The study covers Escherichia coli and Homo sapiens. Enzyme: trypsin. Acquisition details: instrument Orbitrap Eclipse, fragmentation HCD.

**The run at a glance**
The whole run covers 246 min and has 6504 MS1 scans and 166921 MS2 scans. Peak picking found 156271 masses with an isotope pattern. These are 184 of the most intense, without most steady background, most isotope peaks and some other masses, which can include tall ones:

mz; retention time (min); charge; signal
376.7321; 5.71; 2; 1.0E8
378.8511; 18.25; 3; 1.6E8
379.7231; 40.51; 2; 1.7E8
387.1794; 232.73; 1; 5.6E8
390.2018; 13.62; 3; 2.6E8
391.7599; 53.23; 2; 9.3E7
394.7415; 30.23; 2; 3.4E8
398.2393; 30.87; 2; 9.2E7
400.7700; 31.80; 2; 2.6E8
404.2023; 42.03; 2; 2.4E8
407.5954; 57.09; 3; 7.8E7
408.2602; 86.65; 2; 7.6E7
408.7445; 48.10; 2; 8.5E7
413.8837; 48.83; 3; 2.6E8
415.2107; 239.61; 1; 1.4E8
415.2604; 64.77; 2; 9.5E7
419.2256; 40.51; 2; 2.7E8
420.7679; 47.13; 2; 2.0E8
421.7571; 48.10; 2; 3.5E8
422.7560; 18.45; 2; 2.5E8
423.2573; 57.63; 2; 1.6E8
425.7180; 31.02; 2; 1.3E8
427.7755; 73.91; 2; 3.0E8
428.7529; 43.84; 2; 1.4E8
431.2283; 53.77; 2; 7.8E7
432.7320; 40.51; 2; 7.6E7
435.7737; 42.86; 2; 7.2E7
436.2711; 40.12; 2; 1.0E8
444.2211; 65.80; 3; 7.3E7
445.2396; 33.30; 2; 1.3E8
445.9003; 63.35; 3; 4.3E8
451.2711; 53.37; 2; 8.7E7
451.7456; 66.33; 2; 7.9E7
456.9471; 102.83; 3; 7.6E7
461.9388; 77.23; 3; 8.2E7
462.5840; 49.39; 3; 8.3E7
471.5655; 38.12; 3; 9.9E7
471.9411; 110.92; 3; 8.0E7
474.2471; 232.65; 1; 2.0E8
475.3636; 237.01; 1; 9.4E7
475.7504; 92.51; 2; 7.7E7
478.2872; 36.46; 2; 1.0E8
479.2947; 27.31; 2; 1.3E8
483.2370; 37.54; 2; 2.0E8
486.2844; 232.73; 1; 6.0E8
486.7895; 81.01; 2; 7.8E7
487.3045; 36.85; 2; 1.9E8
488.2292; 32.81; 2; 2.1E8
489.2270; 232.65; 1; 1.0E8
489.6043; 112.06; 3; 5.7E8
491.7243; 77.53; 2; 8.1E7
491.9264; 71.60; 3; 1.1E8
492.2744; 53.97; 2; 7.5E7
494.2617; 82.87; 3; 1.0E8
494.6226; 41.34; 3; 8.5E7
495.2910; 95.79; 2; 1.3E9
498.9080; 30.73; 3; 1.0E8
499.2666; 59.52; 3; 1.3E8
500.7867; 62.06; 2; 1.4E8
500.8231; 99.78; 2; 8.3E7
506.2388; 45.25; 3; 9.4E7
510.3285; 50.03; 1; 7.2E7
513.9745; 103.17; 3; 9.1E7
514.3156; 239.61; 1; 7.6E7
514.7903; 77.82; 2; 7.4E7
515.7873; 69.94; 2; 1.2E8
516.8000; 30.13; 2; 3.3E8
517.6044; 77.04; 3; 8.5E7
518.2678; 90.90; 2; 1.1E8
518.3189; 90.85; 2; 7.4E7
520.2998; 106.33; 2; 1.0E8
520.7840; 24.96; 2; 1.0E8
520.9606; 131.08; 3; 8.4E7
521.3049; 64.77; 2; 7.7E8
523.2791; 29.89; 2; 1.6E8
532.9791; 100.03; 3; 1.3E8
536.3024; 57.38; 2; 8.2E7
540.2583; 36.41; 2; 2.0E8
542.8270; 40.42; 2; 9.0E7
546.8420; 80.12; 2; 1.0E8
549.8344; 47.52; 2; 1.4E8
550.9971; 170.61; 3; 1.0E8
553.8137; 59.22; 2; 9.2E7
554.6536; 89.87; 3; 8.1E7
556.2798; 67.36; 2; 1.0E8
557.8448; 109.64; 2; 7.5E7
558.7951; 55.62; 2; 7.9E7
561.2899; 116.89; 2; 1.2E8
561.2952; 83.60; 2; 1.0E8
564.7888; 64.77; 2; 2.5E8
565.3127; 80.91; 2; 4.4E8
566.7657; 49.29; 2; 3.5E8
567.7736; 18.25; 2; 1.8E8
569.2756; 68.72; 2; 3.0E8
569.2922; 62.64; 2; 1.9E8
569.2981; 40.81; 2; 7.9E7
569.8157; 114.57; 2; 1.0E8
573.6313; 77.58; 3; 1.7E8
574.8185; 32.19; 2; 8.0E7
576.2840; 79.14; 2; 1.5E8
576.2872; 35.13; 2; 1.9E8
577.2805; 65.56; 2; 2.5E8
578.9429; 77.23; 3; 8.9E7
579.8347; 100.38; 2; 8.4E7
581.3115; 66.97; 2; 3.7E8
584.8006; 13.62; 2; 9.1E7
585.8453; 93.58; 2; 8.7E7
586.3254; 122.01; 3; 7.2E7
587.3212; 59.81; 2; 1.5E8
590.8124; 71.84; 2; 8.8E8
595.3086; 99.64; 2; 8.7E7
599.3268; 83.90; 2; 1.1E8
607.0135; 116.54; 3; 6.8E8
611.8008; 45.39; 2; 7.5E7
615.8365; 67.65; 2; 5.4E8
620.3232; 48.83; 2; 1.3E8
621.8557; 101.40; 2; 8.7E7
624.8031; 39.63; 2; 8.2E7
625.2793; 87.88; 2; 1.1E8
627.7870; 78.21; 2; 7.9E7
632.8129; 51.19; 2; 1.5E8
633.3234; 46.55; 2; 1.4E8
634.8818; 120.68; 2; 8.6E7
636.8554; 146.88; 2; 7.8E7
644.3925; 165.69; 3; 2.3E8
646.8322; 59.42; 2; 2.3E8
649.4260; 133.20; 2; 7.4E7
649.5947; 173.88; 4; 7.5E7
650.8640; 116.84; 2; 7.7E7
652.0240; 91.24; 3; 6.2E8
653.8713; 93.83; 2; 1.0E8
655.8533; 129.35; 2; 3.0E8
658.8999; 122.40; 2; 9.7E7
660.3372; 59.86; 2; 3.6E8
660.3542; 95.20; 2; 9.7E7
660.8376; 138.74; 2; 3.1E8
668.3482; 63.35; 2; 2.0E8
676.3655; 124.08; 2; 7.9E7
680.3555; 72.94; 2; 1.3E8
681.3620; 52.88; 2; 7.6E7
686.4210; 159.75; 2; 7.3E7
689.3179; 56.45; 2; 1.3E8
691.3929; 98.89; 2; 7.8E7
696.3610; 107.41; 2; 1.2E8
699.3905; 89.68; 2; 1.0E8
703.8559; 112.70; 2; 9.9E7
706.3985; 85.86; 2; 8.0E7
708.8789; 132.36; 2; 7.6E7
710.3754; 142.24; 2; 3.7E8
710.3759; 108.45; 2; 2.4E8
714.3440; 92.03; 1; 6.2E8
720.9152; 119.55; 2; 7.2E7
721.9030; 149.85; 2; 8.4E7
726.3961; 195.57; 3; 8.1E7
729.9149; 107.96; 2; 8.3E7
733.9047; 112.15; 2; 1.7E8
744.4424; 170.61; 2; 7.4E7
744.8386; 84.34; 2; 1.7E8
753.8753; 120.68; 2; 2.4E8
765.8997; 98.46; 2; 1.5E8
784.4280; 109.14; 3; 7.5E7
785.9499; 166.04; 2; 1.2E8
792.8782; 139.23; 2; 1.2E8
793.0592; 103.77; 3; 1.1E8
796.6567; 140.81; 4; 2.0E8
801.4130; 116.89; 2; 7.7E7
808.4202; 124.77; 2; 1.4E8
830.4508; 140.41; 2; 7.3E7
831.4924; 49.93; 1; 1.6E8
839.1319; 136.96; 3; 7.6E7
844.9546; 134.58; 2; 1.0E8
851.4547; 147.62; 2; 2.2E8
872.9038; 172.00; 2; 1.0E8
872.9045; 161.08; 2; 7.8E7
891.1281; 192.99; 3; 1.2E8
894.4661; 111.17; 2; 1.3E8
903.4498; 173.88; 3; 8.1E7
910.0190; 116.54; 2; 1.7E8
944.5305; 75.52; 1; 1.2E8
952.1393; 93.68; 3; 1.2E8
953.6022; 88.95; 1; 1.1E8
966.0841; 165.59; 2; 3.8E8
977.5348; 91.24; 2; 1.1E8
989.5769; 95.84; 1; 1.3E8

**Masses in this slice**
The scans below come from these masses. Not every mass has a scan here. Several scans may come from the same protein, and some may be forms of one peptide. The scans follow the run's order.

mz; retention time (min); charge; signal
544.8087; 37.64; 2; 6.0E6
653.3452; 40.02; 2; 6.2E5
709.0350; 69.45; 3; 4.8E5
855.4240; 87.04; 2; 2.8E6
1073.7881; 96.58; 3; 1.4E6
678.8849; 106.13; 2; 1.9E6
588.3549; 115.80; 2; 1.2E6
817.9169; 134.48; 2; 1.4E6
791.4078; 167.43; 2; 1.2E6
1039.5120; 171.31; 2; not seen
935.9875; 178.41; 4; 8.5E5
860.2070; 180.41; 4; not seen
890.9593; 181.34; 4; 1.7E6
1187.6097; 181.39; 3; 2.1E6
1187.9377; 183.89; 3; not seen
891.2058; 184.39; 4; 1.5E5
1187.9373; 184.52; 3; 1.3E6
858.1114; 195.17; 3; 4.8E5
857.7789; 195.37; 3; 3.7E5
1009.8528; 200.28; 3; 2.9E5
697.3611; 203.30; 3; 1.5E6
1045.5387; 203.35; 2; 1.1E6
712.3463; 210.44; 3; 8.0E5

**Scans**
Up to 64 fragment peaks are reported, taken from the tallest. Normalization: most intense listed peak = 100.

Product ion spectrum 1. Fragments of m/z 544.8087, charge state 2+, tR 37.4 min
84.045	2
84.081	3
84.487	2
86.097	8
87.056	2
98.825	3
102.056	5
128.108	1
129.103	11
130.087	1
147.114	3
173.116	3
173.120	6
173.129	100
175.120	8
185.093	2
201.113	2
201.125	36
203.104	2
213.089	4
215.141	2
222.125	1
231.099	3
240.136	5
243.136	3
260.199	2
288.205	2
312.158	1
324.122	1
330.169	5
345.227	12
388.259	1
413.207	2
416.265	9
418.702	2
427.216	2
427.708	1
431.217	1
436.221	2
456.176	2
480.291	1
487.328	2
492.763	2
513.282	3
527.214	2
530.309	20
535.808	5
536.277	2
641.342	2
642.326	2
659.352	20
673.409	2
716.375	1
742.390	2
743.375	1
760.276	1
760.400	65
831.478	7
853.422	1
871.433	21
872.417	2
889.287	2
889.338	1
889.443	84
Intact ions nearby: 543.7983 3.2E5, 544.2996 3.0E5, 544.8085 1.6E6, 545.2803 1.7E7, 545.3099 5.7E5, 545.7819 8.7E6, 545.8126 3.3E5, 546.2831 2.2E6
Peptide: EKGTWVQLK (90%)
Source protein: Large ribosomal subunit protein eL21 (RPL21, P46778)
Labelled peaks:
mz,ion
147.114,y1
260.199,y2
388.259,y3
487.328,y4
673.409,y5
831.478,y7
480.291,y8^2
129.103,y1-H2O
130.087,y1-NH3
240.136,b2-H2O
102.056,a1
535.808,prec-H2O^2
84.045,imm E-H2O
84.081,imm K-NH3
86.097,imm L/I
Apparently also in the isolation window: SLETENAGLR, 2+, precursor 545.28. Ions: y1 175.120, b2 201.125, y2 288.205, b3 330.169, y3 345.227, y4 416.265, b4 431.217, y5 530.309, y6 659.352, y7 760.400, y8 889.443

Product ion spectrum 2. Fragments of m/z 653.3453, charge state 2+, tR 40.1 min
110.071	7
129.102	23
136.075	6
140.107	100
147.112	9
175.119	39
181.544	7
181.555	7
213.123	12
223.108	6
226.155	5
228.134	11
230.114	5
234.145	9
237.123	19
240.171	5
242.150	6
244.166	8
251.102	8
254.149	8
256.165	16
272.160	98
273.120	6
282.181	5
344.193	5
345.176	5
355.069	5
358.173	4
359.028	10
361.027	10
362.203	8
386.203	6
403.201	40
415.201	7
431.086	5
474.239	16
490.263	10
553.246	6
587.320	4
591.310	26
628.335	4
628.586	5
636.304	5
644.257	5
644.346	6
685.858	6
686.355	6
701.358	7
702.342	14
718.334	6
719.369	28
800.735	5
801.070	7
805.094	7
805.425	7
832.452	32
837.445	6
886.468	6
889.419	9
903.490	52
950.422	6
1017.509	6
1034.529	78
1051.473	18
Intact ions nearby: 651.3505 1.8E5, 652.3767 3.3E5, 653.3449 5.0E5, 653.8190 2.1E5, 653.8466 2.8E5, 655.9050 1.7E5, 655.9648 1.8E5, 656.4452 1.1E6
Peptide: SK(+56.03)MAIQTQQSK (90%)
Source protein: Mitochondrial import receptor subunit TOM40 homolog (TOMM40, O96008)
Labelled peaks:
mz,ion
147.112,y1
234.145,y2
362.203,y3
490.263,y4
591.310,y5
719.369,y6
832.452,y7
903.490,y8
1034.529,y9
272.160,b2
403.201,b3
474.239,b4
587.320,b5
129.102,y1-H2O
344.193,y3-H2O
345.176,y3-NH3
701.358,y6-H2O
702.342,y6-NH3
886.468,y8-NH3
1017.509,y9-NH3
254.149,b2-H2O
244.166,a2
230.114,internal-QT
242.150,internal-IQ
358.173,internal-QTQ

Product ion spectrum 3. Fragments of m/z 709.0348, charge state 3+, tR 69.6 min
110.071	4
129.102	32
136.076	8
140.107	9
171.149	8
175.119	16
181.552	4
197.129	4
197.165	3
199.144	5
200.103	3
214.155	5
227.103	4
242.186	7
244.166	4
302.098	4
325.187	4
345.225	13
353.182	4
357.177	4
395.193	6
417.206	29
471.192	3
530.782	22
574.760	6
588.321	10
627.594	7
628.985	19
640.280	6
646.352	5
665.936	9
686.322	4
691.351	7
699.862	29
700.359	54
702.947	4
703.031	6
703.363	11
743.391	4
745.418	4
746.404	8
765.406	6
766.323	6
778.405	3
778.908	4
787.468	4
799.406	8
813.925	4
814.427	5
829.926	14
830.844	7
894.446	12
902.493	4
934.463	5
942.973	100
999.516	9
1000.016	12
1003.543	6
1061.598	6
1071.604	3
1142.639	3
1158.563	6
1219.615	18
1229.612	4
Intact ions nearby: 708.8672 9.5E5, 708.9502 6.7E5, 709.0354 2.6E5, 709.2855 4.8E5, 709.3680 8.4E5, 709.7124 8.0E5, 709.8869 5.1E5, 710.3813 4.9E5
Peptide: QAGLEAAAK(+56.03)ATSSHPNSTSLK (40%) or other (60%)
Source protein: E3 ubiquitin/ISG15 ligase TRIM25 (TRIM25, Q14258), if the peptide is right
Labelled peaks:
mz,ion
746.404,y7
1158.563,y11
1229.612,y12
778.405,y15^2
813.925,y16^2
200.103,b2
129.102,y1-H2O
242.186,y2-H2O
353.182,b4-NH3
703.031,prec-H2O^3
703.363,prec-NH3^3
110.071,imm H
778.908,y15^2 13C
814.427,y16^2 13C

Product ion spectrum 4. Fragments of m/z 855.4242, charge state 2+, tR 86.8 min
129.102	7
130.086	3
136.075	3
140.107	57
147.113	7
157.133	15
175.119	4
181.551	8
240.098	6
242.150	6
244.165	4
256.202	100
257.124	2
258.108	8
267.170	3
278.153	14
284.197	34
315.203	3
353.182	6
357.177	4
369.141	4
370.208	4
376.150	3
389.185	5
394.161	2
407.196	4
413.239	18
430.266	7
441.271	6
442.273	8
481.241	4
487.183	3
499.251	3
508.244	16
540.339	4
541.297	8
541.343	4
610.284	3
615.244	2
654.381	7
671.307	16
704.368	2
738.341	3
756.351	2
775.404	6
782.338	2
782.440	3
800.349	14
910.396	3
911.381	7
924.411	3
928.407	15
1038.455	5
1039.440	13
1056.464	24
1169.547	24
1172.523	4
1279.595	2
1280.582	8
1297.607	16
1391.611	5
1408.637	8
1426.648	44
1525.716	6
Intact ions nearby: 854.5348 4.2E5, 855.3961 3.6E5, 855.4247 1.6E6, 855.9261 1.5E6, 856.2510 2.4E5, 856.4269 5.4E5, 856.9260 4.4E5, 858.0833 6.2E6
Peptide: K(+56.03)VEQLQQEYTEMK (90%)
Source protein: E3 ubiquitin/ISG15 ligase TRIM25 (TRIM25, Q14258)
Labelled peaks:
mz,ion
147.113,y1
278.153,y2
407.196,y3
508.244,y4
671.307,y5
800.349,y6
928.407,y7
1056.464,y8
1169.547,y9
1297.607,y10
1426.648,y11
1525.716,y12
284.197,b2
413.239,b3
541.297,b4
654.381,b5
782.440,b6
129.102,y1-H2O
130.086,y1-NH3
389.185,y3-H2O
782.338,y6-H2O
910.396,y7-H2O
911.381,y7-NH3
1038.455,y8-H2O
1039.440,y8-NH3
1279.595,y10-H2O
1280.582,y10-NH3
1408.637,y11-H2O
267.170,b2-NH3
157.133,a1
256.202,a2
240.098,internal-EQ-H2O
242.150,internal-QL
257.124,internal-QQ
258.108,internal-EQ
357.177,internal-VEQ
370.208,internal-QLQ
376.150,internal-EYT-H2O
394.161,internal-EYT
499.251,internal-EQLQ
136.075,imm Y

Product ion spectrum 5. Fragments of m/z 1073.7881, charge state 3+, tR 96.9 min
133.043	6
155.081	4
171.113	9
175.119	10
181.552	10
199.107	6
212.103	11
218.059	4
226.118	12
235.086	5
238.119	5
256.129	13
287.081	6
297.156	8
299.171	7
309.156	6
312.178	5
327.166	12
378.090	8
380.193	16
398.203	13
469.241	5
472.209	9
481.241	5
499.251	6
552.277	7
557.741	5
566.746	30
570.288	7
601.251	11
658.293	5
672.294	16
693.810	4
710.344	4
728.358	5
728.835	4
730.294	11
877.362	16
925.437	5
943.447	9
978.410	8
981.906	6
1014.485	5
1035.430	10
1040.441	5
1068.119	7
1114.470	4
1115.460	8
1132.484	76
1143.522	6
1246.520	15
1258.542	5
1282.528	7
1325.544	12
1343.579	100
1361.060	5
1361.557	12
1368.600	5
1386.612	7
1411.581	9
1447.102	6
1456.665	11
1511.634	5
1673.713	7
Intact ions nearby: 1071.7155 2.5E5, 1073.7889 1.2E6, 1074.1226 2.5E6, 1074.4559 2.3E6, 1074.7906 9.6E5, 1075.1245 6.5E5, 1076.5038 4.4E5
Peptide: TPGAATASASGAAEDGAC(+57.02)GC(+57.02)LPNPGTFEEC(+57.02)HR (99%)
Source protein: Mitochondrial import receptor subunit TOM40 homolog (TOMM40, O96008)
Labelled peaks:
mz,ion
175.119,y1
312.178,y2
472.209,y3
601.251,y4
730.294,y5
877.362,y6
978.410,y7
1035.430,y8
1132.484,y9
566.746,y9^2
1246.520,y10
1343.579,y11
672.294,y11^2
1456.665,y12
728.835,y12^2
1673.713,y14
1325.544,y25^2
1361.060,y26^2
1411.581,y27^2
1447.102,y28^2
199.107,b2
256.129,b3
327.166,b4
398.203,b5
499.251,b6
570.288,b7
728.358,b9
943.447,b12
1014.485,b13
1143.522,b14
1386.612,b17
1114.470,y9-H2O
1115.460,y9-NH3
557.741,y9-H2O^2
238.119,b3-H2O
309.156,b4-H2O
380.193,b5-H2O
481.241,b6-H2O
552.277,b7-H2O
710.344,b9-H2O
925.437,b12-H2O
1368.600,b17-H2O
171.113,a2
299.171,a4
1068.119,prec-NH3^3
155.081,internal-PG
212.103,internal-PN
218.059,internal-C(+57.02)G
226.118,internal-PGA
297.156,internal-PGAA
378.090,internal-C(+57.02)GC(+57.02)
469.241,internal-PGAATA
133.043,imm C(cam)
1361.557,y26^2 13C

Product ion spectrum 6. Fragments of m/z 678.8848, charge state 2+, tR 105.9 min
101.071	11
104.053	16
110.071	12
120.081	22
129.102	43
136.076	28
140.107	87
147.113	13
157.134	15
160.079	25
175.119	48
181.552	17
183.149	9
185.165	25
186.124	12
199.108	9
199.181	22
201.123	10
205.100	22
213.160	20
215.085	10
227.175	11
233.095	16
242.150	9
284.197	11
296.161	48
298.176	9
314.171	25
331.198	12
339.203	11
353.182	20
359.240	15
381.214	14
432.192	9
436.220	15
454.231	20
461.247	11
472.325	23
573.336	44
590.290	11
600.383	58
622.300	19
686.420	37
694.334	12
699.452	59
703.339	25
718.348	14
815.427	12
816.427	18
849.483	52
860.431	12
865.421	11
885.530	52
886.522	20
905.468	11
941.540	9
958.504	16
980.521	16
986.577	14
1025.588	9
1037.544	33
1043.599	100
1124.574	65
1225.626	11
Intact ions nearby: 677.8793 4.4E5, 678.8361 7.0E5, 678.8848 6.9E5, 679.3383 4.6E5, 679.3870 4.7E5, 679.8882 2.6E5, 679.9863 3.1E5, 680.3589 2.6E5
Peptide: EK(+56.03)GTWVQLK(+56.03)R (90%)
Source protein: Large ribosomal subunit protein eL21 (RPL21, P46778)
Labelled peaks:
mz,ion
175.119,y1
359.240,y2
472.325,y3
600.383,y4
699.452,y5
885.530,y6
986.577,y7
1043.599,y8
314.171,b2
1025.588,y8-H2O
296.161,b2-H2O
353.182,b3-H2O
454.231,b4-H2O
980.521,b8-H2O
101.071,imm Q

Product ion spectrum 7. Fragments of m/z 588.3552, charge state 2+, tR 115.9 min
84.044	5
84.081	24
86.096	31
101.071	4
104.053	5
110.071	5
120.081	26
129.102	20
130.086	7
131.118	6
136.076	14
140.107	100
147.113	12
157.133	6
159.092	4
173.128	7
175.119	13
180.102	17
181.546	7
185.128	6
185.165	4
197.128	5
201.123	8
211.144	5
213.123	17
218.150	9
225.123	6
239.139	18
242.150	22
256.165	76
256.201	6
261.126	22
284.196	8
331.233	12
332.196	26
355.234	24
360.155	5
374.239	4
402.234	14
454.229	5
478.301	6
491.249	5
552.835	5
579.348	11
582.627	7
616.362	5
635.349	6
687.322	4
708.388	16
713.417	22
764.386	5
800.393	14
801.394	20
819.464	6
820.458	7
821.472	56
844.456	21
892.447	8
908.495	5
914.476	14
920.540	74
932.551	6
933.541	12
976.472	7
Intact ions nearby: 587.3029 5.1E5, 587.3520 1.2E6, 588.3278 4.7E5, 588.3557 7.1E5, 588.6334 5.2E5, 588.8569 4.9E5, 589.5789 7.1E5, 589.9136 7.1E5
Peptide: AK(+56.03)VLETFLAK (90%)
Source protein: E3 ubiquitin/ISG15 ligase TRIM25 (TRIM25, Q14258)
Labelled peaks:
mz,ion
147.113,y1
218.150,y2
331.233,y3
478.301,y4
579.348,y5
708.388,y6
821.472,y7
920.540,y8
552.835,y9^2
256.165,b2
355.234,b3
129.102,y1-H2O
130.086,y1-NH3
201.123,y2-NH3
402.234,y7-H2O^2
239.139,b2-NH3
157.133,internal-LA-CO
185.128,internal-LA
256.201,internal-K(+56.03)V-CO
284.196,internal-K(+56.03)V
332.196,internal-FLA
491.249,internal-LETF
84.044,imm E-H2O
84.081,imm K-NH3
86.096,imm L/I
120.081,imm F

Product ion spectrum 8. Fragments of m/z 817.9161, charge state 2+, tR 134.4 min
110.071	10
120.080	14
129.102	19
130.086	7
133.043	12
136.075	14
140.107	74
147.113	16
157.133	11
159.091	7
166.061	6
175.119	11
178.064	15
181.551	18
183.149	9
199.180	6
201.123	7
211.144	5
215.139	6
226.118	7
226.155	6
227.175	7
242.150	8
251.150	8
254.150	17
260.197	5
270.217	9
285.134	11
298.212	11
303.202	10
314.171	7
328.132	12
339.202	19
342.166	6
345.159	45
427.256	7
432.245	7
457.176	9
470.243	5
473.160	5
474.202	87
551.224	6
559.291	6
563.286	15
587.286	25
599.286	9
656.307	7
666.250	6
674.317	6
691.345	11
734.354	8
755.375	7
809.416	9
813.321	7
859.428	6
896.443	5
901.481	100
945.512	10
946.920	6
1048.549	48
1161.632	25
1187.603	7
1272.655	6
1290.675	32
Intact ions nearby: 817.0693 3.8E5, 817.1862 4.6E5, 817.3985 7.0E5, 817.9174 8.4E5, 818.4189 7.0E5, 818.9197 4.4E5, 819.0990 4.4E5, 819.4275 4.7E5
Peptide: C(+57.02)K(+56.03)ELFPIQMEGVK (90%)
Source protein: Mitochondrial import receptor subunit TOM40 homolog (TOMM40, O96008)
Labelled peaks:
mz,ion
147.113,y1
303.202,y3
432.245,y4
563.286,y5
691.345,y6
901.481,y8
1048.549,y9
1161.632,y10
1290.675,y11
345.159,b2
474.202,b3
587.286,b4
734.354,b5
129.102,y1-H2O
130.086,y1-NH3
674.317,y6-NH3
1272.655,y11-H2O
328.132,b2-NH3
457.176,b3-NH3
133.043,a1
559.291,a4
183.149,internal-PI-CO
211.144,internal-PI
242.150,internal-IQ
314.171,internal-K(+56.03)E
339.202,internal-PIQ
427.256,internal-K(+56.03)EL
470.243,internal-PIQM
599.286,internal-PIQME
656.307,internal-PIQMEG
120.080,imm F

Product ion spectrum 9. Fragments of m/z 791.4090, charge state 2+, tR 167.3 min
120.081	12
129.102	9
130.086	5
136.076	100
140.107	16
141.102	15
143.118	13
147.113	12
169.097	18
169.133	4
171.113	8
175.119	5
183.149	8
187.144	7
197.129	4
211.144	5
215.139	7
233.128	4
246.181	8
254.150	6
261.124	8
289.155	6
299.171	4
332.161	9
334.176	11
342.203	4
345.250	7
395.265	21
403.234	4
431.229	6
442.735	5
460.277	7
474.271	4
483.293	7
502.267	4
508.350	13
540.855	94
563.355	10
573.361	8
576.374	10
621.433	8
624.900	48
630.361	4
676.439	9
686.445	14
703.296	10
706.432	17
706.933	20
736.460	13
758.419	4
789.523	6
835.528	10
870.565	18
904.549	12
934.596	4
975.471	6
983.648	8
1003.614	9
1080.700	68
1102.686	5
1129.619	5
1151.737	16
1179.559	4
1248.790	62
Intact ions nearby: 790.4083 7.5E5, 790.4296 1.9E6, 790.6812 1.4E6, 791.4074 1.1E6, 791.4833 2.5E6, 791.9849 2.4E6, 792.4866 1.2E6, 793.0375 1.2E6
Peptide: K(+56.03)NK(+56.03)FQC(+57.02)GFGLTIG (35%) or other (65%)
Source protein: Mitochondrial import receptor subunit TOM40 homolog (TOMM40, O96008), if the peptide is right
Labelled peaks:
mz,ion
460.277,y5
299.171,b2
483.293,b3
630.361,b4
758.419,b5
975.471,b7
1179.559,b9
171.113,y2-H2O
120.081,imm F

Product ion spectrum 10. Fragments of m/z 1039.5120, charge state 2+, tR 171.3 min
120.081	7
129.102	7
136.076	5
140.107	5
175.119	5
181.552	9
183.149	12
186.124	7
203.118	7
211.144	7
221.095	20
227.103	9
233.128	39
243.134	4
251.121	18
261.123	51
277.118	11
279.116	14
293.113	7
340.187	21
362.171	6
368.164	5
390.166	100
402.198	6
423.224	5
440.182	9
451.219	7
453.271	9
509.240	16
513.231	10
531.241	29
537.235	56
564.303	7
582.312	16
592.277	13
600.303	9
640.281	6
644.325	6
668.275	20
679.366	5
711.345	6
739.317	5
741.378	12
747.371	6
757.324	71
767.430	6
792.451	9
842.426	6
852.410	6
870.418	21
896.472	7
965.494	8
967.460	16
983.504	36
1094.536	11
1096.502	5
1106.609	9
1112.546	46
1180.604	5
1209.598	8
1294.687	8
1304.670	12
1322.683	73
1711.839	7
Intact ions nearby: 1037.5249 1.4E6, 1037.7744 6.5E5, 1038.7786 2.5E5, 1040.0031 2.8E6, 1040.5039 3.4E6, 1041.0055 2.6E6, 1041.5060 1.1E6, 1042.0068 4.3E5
Peptide: TNGKEPELLEPIPYEFMA (90%)
Source protein: Large ribosomal subunit protein eL21 (RPL21, P46778)
Labelled peaks:
mz,ion
221.095,y2
368.164,y3
757.324,y6
870.418,y7
967.460,y8
1096.502,y9
1209.598,y10
1322.683,y11
513.231,b5-NH3
739.317,b7-NH3
852.410,b8-NH3
965.494,b9-NH3
1094.536,b10-NH3
1304.670,b12-NH3
340.187,internal-PEL
390.166,internal-PYE
440.182,internal-YEF
453.271,internal-PELL
537.235,internal-PYEF
582.312,internal-PELLE
600.303,internal-PIPYE
668.275,internal-PYEFM
679.366,internal-PELLEP
747.371,internal-PIPYEF
120.081,imm F
136.076,imm Y

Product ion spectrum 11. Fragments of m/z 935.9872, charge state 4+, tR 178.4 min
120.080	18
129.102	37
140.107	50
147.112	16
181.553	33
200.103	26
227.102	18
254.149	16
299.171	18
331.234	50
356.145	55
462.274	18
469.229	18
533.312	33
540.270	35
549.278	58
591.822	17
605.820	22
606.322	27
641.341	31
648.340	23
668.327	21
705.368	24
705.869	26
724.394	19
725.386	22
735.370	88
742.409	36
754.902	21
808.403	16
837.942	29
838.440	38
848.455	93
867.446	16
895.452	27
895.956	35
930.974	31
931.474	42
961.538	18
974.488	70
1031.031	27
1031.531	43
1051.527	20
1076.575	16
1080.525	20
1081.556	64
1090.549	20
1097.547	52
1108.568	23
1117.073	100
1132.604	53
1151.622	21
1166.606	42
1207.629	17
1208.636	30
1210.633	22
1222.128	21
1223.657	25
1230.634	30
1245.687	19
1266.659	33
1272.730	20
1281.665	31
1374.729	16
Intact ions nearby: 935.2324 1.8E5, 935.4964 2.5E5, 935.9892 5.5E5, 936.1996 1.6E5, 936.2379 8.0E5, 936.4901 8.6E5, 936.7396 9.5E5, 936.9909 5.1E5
Peptide: NQLLQEELEALQLQLRALEQETRDGGQEYVVK (60%) or other (40%)
Source protein: Periplakin (PPL, O60437), if the peptide is right
Labelled peaks:
mz,ion
147.112,y1
1166.606,y20^2
1230.634,y21^2
1097.547,b9
1281.665,b11
1245.687,b21^2
129.102,y1-H2O
1222.128,y21-NH3^2
1080.525,b9-NH3
931.474,prec-H2O^4

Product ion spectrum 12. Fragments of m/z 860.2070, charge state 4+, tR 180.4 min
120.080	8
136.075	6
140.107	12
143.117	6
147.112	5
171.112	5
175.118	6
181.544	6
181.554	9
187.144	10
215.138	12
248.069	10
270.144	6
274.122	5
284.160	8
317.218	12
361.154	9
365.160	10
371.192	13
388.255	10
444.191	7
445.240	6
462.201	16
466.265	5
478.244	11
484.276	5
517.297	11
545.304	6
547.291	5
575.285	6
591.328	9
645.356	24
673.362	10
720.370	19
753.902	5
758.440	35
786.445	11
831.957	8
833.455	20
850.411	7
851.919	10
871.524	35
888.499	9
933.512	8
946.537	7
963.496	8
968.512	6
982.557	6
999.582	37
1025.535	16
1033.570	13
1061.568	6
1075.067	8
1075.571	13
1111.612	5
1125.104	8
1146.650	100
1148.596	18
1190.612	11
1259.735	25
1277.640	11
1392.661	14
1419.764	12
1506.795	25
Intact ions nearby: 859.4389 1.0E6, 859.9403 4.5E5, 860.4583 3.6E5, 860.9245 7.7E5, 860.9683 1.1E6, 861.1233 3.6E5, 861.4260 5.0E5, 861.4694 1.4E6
Peptide: no reliable match

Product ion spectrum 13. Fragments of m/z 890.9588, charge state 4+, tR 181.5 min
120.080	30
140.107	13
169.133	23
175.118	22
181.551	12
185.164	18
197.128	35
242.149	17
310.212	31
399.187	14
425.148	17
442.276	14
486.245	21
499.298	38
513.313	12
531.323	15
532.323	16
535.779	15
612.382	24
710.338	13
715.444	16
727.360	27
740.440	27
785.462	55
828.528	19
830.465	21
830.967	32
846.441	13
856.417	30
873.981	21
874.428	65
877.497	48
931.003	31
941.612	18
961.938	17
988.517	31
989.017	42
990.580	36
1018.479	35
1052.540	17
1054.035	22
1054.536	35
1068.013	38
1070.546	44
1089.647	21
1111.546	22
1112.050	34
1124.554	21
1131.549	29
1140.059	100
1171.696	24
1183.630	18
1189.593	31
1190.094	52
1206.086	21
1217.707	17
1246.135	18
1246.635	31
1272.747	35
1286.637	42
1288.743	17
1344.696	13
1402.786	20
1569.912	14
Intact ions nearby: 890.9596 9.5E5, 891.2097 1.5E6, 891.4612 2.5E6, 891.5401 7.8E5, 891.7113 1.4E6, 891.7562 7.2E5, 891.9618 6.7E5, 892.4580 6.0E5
Peptide: QLSPTEAFPVLVGDMDNSGSLNAQVIHQLGPGLR (99%)
Source protein: Mitochondrial import receptor subunit TOM40 homolog (TOMM40, O96008)
Labelled peaks:
mz,ion
175.118,y1
442.276,y4
499.298,y5
612.382,y6
740.440,y7
877.497,y8
990.580,y9
1089.647,y10
1217.707,y11
1288.743,y12
1402.786,y13
830.465,y16^2
873.981,y17^2
931.003,y18^2
988.517,y19^2
1054.035,y20^2
1111.546,y21^2
1140.059,y22^2
1189.593,y23^2
1246.135,y24^2
242.149,b2
727.360,b7
874.428,b8
1070.546,b10
1183.630,b11
1131.549,y22-NH3^2
710.338,b7-NH3
856.417,b8-H2O
1052.540,b10-H2O
169.133,internal-PV-CO
197.128,internal-PV
310.212,internal-PVL
399.187,internal-PTEA
120.080,imm F
830.967,y16^2 13C
989.017,y19^2 13C
1054.536,y20^2 13C
1112.050,y21^2 13C
1190.094,y23^2 13C
1246.635,y24^2 13C

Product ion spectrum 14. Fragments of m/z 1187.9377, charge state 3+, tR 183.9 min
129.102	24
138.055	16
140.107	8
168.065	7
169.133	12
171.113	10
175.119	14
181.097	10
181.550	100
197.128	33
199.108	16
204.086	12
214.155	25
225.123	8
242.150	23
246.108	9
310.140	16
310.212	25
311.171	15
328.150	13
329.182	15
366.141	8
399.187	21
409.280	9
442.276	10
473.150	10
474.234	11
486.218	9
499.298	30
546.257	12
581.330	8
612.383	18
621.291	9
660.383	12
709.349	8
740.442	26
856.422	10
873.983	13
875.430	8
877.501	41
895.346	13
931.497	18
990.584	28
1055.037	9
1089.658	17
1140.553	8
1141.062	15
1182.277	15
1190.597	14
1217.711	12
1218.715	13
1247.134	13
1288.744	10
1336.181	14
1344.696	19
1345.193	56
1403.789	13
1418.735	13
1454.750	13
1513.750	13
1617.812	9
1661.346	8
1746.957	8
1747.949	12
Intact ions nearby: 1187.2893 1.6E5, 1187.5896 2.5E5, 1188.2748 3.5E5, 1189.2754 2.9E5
Against scan 13, this peptide measures about 0.99 Da heavier. The peaks in common include that scan's y6, y7, y8, y9, y10, y11, y12 and y17^2. Shifted by that mass, divided by the ion's charge: that scan's y18^2 to 931.497, y22^2 to 1140.553.
Peptide: QLSPTEAFPVLVGDMDN(+0.98)SGSLNAQVIHQLGPGLR (80%) or QLSPTEAFPVLVGDMDNSGSLN(+0.98)AQVIHQLGPGLR (20%)
Too few site-determining ions to place the modification firmly.
Source protein: Mitochondrial import receptor subunit TOM40 homolog (TOMM40, O96008)
Labelled peaks under the best match:
mz,ion
175.119,y1
442.276,y4
499.298,y5
612.383,y6
740.442,y7
877.501,y8
990.584,y9
1089.658,y10
1217.711,y11
1288.744,y12
1746.957,y17
873.983,y17^2
931.497,y18^2
1140.553,y22^2
1344.696,y26^2
242.150,b2
329.182,b3
1454.750,b14
1336.181,y26-NH3^2
225.123,b2-NH3
311.171,b3-H2O
709.349,b7-H2O
856.422,b8-H2O
214.155,a2
310.140,internal-PTE-H2O
310.212,internal-PVL
328.150,internal-PTE
399.187,internal-PTEA
409.280,internal-PVLV
546.257,internal-PTEAF
581.330,internal-PVLVGD
1141.062,y22^2 13C
1218.715,y11 13C
1345.193,y26^2 13C
1747.949,y17 13C

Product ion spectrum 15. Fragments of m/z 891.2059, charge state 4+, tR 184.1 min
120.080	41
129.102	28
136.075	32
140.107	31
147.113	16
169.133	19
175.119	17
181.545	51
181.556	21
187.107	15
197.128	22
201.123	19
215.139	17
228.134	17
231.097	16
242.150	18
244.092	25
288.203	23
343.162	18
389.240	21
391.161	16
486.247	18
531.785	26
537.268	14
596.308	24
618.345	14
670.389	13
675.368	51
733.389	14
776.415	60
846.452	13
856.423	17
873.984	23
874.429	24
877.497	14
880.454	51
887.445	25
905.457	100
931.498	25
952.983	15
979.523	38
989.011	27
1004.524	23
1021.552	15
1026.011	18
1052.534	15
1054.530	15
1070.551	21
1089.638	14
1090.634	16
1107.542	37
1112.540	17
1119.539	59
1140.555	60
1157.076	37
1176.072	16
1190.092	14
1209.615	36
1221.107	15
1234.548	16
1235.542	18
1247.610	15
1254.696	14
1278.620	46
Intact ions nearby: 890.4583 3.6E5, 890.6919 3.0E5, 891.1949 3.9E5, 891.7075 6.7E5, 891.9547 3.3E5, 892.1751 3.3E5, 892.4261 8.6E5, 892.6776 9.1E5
Relative to scan 13, this peptide measures about 0.99 Da heavier. Shared peaks include that scan's b2, b8, b10, y1, y8 and y17^2. Shifted by that mass, divided by the ion's charge: that scan's y18^2 to 931.498, y19^2 to 989.011, y20^2 to 1054.530, y22^2 to 1140.555, y23^2 to 1190.092.
Peptide: QLSPTEAFPVLVGDMDN(+0.98)SGSLNAQVIHQLGPGLR (85%) or other (15%)
Source protein: Mitochondrial import receptor subunit TOM40 homolog (TOMM40, O96008)
Labelled peaks:
mz,ion
175.119,y1
288.203,y2
877.497,y8
873.984,y17^2
931.498,y18^2
989.011,y19^2
1054.530,y20^2
1140.555,y22^2
1190.092,y23^2
242.150,b2
874.429,b8
1070.551,b10
856.423,b8-H2O
1052.534,b10-H2O
120.080,imm F

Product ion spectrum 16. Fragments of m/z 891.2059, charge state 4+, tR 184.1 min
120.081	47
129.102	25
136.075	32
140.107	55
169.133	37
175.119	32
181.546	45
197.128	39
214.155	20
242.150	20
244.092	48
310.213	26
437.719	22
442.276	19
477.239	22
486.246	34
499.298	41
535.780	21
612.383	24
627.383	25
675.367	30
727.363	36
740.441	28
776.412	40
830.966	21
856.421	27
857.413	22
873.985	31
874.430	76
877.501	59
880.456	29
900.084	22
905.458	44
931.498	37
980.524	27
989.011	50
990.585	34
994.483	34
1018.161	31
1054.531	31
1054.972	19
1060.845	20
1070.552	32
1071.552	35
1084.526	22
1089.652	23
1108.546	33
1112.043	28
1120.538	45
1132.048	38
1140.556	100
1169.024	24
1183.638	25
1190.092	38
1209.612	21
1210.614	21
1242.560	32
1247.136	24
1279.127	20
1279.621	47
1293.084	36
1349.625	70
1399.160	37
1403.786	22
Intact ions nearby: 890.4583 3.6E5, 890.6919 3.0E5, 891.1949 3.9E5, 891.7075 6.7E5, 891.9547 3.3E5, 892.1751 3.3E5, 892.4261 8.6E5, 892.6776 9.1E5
Peptide: QLSPTEAFPVLVGDMDNSGSLN(+0.98)AQVIHQLGPGLR (50%) or QLSPTEAFPVLVGDMDN(+0.98)SGSLNAQVIHQLGPGLR (40%) or QLSPTEAFPVLVGDMDNSGSLNAQ(+0.98)VIHQLGPGLR (5%)
Too few site-determining ions to place the modification firmly.
Source protein: Mitochondrial import receptor subunit TOM40 homolog (TOMM40, O96008)
Labelled peaks under the best match:
mz,ion
175.119,y1
442.276,y4
499.298,y5
612.383,y6
740.441,y7
877.501,y8
990.585,y9
1089.652,y10
1403.786,y13
830.966,y16^2
931.498,y18^2
989.011,y19^2
1054.531,y20^2
1112.043,y21^2
1140.556,y22^2
1190.092,y23^2
242.150,b2
727.363,b7
874.430,b8
1070.552,b10
1183.638,b11
1132.048,y22-NH3^2
856.421,b8-H2O
214.155,a2
169.133,internal-PV-CO
197.128,internal-PV
310.213,internal-PVL
120.081,imm F
1071.552,b10 13C

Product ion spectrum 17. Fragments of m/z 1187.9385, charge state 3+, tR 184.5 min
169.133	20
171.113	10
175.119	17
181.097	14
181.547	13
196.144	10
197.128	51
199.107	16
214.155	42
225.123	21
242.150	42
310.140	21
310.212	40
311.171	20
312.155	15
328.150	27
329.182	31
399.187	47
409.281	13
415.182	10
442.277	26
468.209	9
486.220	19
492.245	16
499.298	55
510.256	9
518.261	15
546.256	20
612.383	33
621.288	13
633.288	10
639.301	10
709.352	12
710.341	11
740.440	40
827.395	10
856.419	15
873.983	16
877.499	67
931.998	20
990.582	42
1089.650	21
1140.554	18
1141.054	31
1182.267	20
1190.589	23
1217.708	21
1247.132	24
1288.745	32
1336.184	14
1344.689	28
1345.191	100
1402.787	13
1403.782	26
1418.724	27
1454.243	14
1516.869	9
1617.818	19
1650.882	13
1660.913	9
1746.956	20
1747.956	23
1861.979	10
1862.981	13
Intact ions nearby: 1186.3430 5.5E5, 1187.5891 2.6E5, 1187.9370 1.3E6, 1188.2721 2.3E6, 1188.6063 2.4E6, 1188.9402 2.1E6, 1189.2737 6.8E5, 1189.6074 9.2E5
Same neutral mass as scan 15, at another charge and at about the same time. Recurring here: scan 15's b2, y1, y8, y17^2 and y22^2.
Peptide: QLSPTEAFPVLVGDMDN(+0.98)SGSLNAQVIHQLGPGLR (55%) or QLSPTEAFPVLVGDMDNSGSLN(+0.98)AQVIHQLGPGLR (40%)
Too few site-determining ions to place the modification firmly.
Source protein: Mitochondrial import receptor subunit TOM40 homolog (TOMM40, O96008)
Labelled peaks under the best match:
mz,ion
175.119,y1
442.277,y4
499.298,y5
612.383,y6
740.440,y7
877.499,y8
990.582,y9
1089.650,y10
1217.708,y11
1288.745,y12
1402.787,y13
1746.956,y17
873.983,y17^2
1861.979,y18
1140.554,y22^2
1344.689,y26^2
242.150,b2
329.182,b3
1336.184,y26-NH3^2
225.123,b2-NH3
311.171,b3-H2O
312.155,b3-NH3
510.256,b5-NH3
639.301,b6-NH3
709.352,b7-H2O
710.341,b7-NH3
856.419,b8-H2O
214.155,a2
1182.267,prec-NH3^3
169.133,internal-PV-CO
171.113,internal-LG
181.097,internal-PT-H2O
197.128,internal-PV
199.107,internal-PT
310.140,internal-PTE-H2O
310.212,internal-PVL
328.150,internal-PTE
399.187,internal-PTEA
409.281,internal-PVLV
415.182,internal-SPTE
546.256,internal-PTEAF
1141.054,y22^2 13C
1747.956,y17 13C
1862.981,y18 13C

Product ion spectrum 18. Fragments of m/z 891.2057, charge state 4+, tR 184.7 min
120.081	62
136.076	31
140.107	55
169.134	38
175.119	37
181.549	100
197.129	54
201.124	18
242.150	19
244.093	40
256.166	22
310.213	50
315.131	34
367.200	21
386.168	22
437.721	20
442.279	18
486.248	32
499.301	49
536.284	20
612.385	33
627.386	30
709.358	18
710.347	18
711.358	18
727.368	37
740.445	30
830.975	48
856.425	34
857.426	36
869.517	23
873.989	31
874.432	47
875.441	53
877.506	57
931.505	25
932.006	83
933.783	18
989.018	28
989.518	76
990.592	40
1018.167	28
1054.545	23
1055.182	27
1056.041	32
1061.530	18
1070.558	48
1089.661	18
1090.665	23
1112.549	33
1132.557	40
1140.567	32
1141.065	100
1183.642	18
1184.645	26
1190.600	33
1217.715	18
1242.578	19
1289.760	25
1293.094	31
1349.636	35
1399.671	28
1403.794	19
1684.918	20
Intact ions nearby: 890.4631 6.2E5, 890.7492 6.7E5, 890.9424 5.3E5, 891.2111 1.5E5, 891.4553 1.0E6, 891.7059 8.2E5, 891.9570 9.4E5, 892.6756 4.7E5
The same precursor as scan 15. Shared peaks include scan 15's b10, y1, y8, y17^2, y18^2, y19^2, y20^2 and y22^2.
Peptide: QLSPTEAFPVLVGDMDN(+0.98)SGSLNAQVIHQLGPGLR (50%) or QLSPTEAFPVLVGDMDNSGSLN(+0.98)AQVIHQLGPGLR (40%)
Too few site-determining ions to place the modification firmly.
Source protein: Mitochondrial import receptor subunit TOM40 homolog (TOMM40, O96008)
Labelled peaks under the best match:
mz,ion
175.119,y1
442.279,y4
499.301,y5
612.385,y6
740.445,y7
877.506,y8
990.592,y9
1089.661,y10
1217.715,y11
873.989,y17^2
931.505,y18^2
989.018,y19^2
1054.545,y20^2
1140.567,y22^2
242.150,b2
727.368,b7
874.432,b8
1070.558,b10
1183.642,b11
709.358,b7-H2O
710.347,b7-NH3
856.425,b8-H2O
310.213,internal-PVL
120.081,imm F
857.426,b8-H2O 13C
875.441,b8 13C
1090.665,y10 13C
1184.645,b11 13C

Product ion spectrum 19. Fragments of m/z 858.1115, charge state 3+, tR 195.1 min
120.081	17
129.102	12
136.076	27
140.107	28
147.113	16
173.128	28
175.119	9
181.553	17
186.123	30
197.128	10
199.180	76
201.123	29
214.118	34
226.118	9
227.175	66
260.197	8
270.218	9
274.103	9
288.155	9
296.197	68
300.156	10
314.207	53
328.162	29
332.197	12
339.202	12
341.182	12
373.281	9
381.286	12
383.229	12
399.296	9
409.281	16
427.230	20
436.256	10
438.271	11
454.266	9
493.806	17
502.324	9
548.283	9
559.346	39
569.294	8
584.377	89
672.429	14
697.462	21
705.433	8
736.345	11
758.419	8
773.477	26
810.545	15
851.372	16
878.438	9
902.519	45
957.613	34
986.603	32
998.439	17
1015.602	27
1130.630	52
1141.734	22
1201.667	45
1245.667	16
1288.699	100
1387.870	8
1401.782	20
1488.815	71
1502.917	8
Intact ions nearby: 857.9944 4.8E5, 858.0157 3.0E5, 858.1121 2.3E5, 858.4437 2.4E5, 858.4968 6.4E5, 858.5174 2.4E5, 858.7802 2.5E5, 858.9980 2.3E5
Peptide: MQDTSVSFGYQLDLPKANLLFK(+56.03) with an M+1 precursor (30%) or other (70%)
Source protein: Mitochondrial import receptor subunit TOM40 homolog (TOMM40, O96008), if the peptide is right
Labelled peaks:
mz,ion
986.603,y8
493.806,y8^2
332.197,y2-H2O
559.346,y4-NH3
120.081,imm F
136.076,imm Y

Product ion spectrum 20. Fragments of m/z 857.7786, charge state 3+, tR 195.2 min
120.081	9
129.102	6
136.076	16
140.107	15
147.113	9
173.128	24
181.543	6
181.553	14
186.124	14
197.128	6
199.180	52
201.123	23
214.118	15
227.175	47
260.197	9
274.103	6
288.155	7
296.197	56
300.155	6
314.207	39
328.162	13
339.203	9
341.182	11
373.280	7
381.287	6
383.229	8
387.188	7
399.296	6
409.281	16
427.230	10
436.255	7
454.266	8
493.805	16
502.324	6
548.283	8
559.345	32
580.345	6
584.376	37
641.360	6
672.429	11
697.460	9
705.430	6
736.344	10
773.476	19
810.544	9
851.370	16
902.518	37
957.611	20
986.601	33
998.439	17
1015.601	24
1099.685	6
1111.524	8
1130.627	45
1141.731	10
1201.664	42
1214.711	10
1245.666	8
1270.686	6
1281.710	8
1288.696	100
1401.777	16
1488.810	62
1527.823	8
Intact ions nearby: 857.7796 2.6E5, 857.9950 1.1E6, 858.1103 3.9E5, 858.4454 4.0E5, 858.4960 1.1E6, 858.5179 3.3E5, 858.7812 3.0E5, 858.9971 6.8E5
Peptide: MQDTSVSFGYQLDLPKANLLFK(+56.03) (30%) or MQDTSVSFGYQLDLPK(+56.03)ANLLFK (10%) or other (60%)
Too few site-determining ions to place the modification firmly.
Source protein: Mitochondrial import receptor subunit TOM40 homolog (TOMM40, O96008), if the peptide is right
Labelled peaks under the best match:
mz,ion
986.601,y8
493.805,y8^2
1099.685,y9
1214.711,y10
559.345,y4-NH3
120.081,imm F
136.076,imm Y

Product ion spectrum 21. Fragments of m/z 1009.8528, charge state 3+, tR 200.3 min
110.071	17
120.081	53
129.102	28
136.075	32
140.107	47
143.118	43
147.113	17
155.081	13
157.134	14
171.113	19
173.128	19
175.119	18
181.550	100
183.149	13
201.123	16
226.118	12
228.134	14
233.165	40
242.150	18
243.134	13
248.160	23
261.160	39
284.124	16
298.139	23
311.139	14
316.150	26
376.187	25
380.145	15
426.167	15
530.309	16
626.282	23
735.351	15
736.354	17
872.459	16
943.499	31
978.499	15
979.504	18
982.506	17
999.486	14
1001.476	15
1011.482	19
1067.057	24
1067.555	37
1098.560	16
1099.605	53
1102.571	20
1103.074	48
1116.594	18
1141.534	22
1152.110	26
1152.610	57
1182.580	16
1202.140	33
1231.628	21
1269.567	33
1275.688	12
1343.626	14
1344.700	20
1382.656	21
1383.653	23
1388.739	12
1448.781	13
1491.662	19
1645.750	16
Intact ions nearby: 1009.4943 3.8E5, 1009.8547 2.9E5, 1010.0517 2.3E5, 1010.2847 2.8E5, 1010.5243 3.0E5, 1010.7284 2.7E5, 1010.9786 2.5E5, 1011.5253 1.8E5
Peptide: VTDYFVVAGLTDTSTLLDQEINRLDTK (90%)
Source protein: DENN domain-containing protein 4C (DENND4C, Q5VZ89)
Labelled peaks:
mz,ion
147.113,y1
248.160,y2
1116.594,y9
1231.628,y10
1344.700,y11
1067.057,y19^2
1102.571,y20^2
1152.110,y21^2
201.123,b2
316.150,b3
626.282,b5
129.102,y1-H2O
298.139,b3-H2O
173.128,a2
228.134,internal-VAG
242.150,internal-AGL
380.145,internal-TDY
426.167,internal-DYF
120.081,imm F
136.075,imm Y
1067.555,y19^2 13C
1103.074,y20^2 13C
1152.610,y21^2 13C

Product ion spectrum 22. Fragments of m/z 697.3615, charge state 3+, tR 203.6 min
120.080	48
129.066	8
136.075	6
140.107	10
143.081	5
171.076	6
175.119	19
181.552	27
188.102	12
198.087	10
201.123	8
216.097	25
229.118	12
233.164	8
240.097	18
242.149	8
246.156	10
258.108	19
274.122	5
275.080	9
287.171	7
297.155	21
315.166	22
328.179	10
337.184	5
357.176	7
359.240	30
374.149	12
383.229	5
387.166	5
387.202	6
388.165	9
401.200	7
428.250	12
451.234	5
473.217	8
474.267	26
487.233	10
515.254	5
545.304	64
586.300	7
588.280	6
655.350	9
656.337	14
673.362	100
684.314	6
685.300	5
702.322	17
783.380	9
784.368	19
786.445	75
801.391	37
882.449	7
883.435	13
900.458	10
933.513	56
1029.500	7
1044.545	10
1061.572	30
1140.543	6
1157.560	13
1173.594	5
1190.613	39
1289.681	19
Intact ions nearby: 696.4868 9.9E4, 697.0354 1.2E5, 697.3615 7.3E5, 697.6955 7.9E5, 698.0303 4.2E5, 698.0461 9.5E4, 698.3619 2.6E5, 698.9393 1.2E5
Peptide: NTVLC(+57.02)NVVEQFLQADLAR (99%)
Source protein: E3 ubiquitin/ISG15 ligase TRIM25 (TRIM25, Q14258)
Labelled peaks:
mz,ion
175.119,y1
246.156,y2
359.240,y3
474.267,y4
545.304,y5
673.362,y6
337.184,y6^2
786.445,y7
933.513,y8
1061.572,y9
1190.613,y10
1289.681,y11
216.097,b2
315.166,b3
428.250,b4
588.280,b5
702.322,b6
801.391,b7
900.458,b8
1029.500,b9
1157.560,b10
655.350,y6-H2O
656.337,y6-NH3
328.179,y6-H2O^2
1044.545,y9-NH3
1173.594,y10-NH3
198.087,b2-H2O
297.155,b3-H2O
684.314,b6-H2O
685.300,b6-NH3
783.380,b7-H2O
784.368,b7-NH3
882.449,b8-H2O
883.435,b8-NH3
1140.543,b10-NH3
188.102,a2
287.171,a3
201.123,internal-TV
229.118,internal-VE
240.097,internal-EQ-H2O
242.149,internal-LQ
258.108,internal-EQ
274.122,internal-LC(+57.02)
275.080,internal-C(+57.02)N
357.176,internal-VEQ
374.149,internal-C(+57.02)NV
388.165,internal-LC(+57.02)N
473.217,internal-C(+57.02)NVV
487.233,internal-VLC(+57.02)N
120.080,imm F

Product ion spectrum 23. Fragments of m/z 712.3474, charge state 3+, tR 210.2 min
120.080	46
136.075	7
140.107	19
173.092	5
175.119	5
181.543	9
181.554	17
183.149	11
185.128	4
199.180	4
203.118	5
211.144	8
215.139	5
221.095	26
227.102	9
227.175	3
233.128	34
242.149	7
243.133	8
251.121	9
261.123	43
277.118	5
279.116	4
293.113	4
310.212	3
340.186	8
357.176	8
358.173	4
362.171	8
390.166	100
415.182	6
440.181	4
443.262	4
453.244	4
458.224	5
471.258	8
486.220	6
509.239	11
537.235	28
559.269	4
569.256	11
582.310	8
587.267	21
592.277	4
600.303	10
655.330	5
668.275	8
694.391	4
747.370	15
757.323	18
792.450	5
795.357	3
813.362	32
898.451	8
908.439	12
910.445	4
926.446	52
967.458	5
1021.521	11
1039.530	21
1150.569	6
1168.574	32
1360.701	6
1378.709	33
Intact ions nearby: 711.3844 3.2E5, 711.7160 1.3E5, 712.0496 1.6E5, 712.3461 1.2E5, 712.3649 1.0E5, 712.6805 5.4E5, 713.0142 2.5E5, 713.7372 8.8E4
Peptide: TNGK(+57.02)EPELLEPIPYEFMA (35%) or other (65%)
Source protein: Large ribosomal subunit protein eL21 (RPL21, P46778), if the peptide is right
Labelled peaks:
mz,ion
221.095,y2
757.323,y6
967.458,y8
458.224,b4
587.267,b5
813.362,b7
926.446,b8
1039.530,b9
1168.574,b10
1378.709,b12
569.256,b5-H2O
795.357,b7-H2O
908.439,b8-H2O
1021.521,b9-H2O
1150.569,b10-H2O
1360.701,b12-H2O
898.451,a8
340.186,internal-PEL
390.166,internal-PYE
440.181,internal-YEF
471.258,internal-PIPY
582.310,internal-PELLE
120.080,imm F
136.075,imm Y

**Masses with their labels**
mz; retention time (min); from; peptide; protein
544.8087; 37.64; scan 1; EKGTWVQLK; RPL21
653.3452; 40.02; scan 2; SK(+56.03)MAIQTQQSK; TOMM40
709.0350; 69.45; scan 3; QAGLEAAAK(+56.03)ATSSHPNSTSLK (only a guess); TRIM25, if the peptide is right
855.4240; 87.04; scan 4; K(+56.03)VEQLQQEYTEMK; TRIM25
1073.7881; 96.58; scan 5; TPGAATASASGAAEDGAC(+57.02)GC(+57.02)LPNPGTFEEC(+57.02)HR; TOMM40
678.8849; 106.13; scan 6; EK(+56.03)GTWVQLK(+56.03)R; RPL21
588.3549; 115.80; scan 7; AK(+56.03)VLETFLAK; TRIM25
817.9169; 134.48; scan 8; C(+57.02)K(+56.03)ELFPIQMEGVK; TOMM40
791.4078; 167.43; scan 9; K(+56.03)NK(+56.03)FQC(+57.02)GFGLTIG (only a guess); TOMM40, if the peptide is right
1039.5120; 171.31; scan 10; TNGKEPELLEPIPYEFMA; RPL21
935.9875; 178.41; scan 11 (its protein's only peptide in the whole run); NQLLQEELEALQLQLRALEQETRDGGQEYVVK (uncertain); PPL, if the peptide is right (rests on one peptide)
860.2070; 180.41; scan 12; not assigned; -
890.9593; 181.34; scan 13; QLSPTEAFPVLVGDMDNSGSLNAQVIHQLGPGLR; TOMM40
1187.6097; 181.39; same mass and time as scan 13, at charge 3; QLSPTEAFPVLVGDMDNSGSLNAQVIHQLGPGLR; TOMM40
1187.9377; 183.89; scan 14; QLSPTEAFPVLVGDMDN(+0.98)SGSLNAQVIHQLGPGLR (site uncertain); TOMM40
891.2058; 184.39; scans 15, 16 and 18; QLSPTEAFPVLVGDMDN(+0.98)SGSLNAQVIHQLGPGLR; TOMM40
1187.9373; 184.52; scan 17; QLSPTEAFPVLVGDMDN(+0.98)SGSLNAQVIHQLGPGLR (site uncertain); TOMM40
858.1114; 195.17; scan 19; MQDTSVSFGYQLDLPKANLLFK(+56.03) with an M+1 precursor (only a guess); TOMM40, if the peptide is right
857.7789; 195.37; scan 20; MQDTSVSFGYQLDLPKANLLFK(+56.03) (only a guess); TOMM40, if the peptide is right
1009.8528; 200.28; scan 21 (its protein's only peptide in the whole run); VTDYFVVAGLTDTSTLLDQEINRLDTK; DENND4C (rests on one peptide)
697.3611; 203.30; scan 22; NTVLC(+57.02)NVVEQFLQADLAR; TRIM25
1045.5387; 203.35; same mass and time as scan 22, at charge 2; NTVLC(+57.02)NVVEQFLQADLAR; TRIM25
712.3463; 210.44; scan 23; TNGK(+57.02)EPELLEPIPYEFMA (only a guess); RPL21, if the peptide is right

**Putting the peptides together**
- Scans 1, 6 and 10: 3 peptides of Large ribosomal subunit protein eL21 (RPL21, P46778). These scans cover residues 121-130 and 143-160 of its 160 residues. Scan 23 may belong here too.
- Scans 2, 5, 8, 13, 14, 15, 16, 17 and 18: 4 peptides of Mitochondrial import receptor subunit TOM40 homolog (TOMM40, O96008). These scans cover residues 57-88, 90-102 and 140-184 of its 361 residues. Scans 9, 19 and 20 may belong here too.
- Scans 4, 7 and 22: 3 peptides of E3 ubiquitin/ISG15 ligase TRIM25 (TRIM25, Q14258). These scans cover residues 66-83, 237-249 and 438-447 of its 630 residues. Scan 3 may belong here too.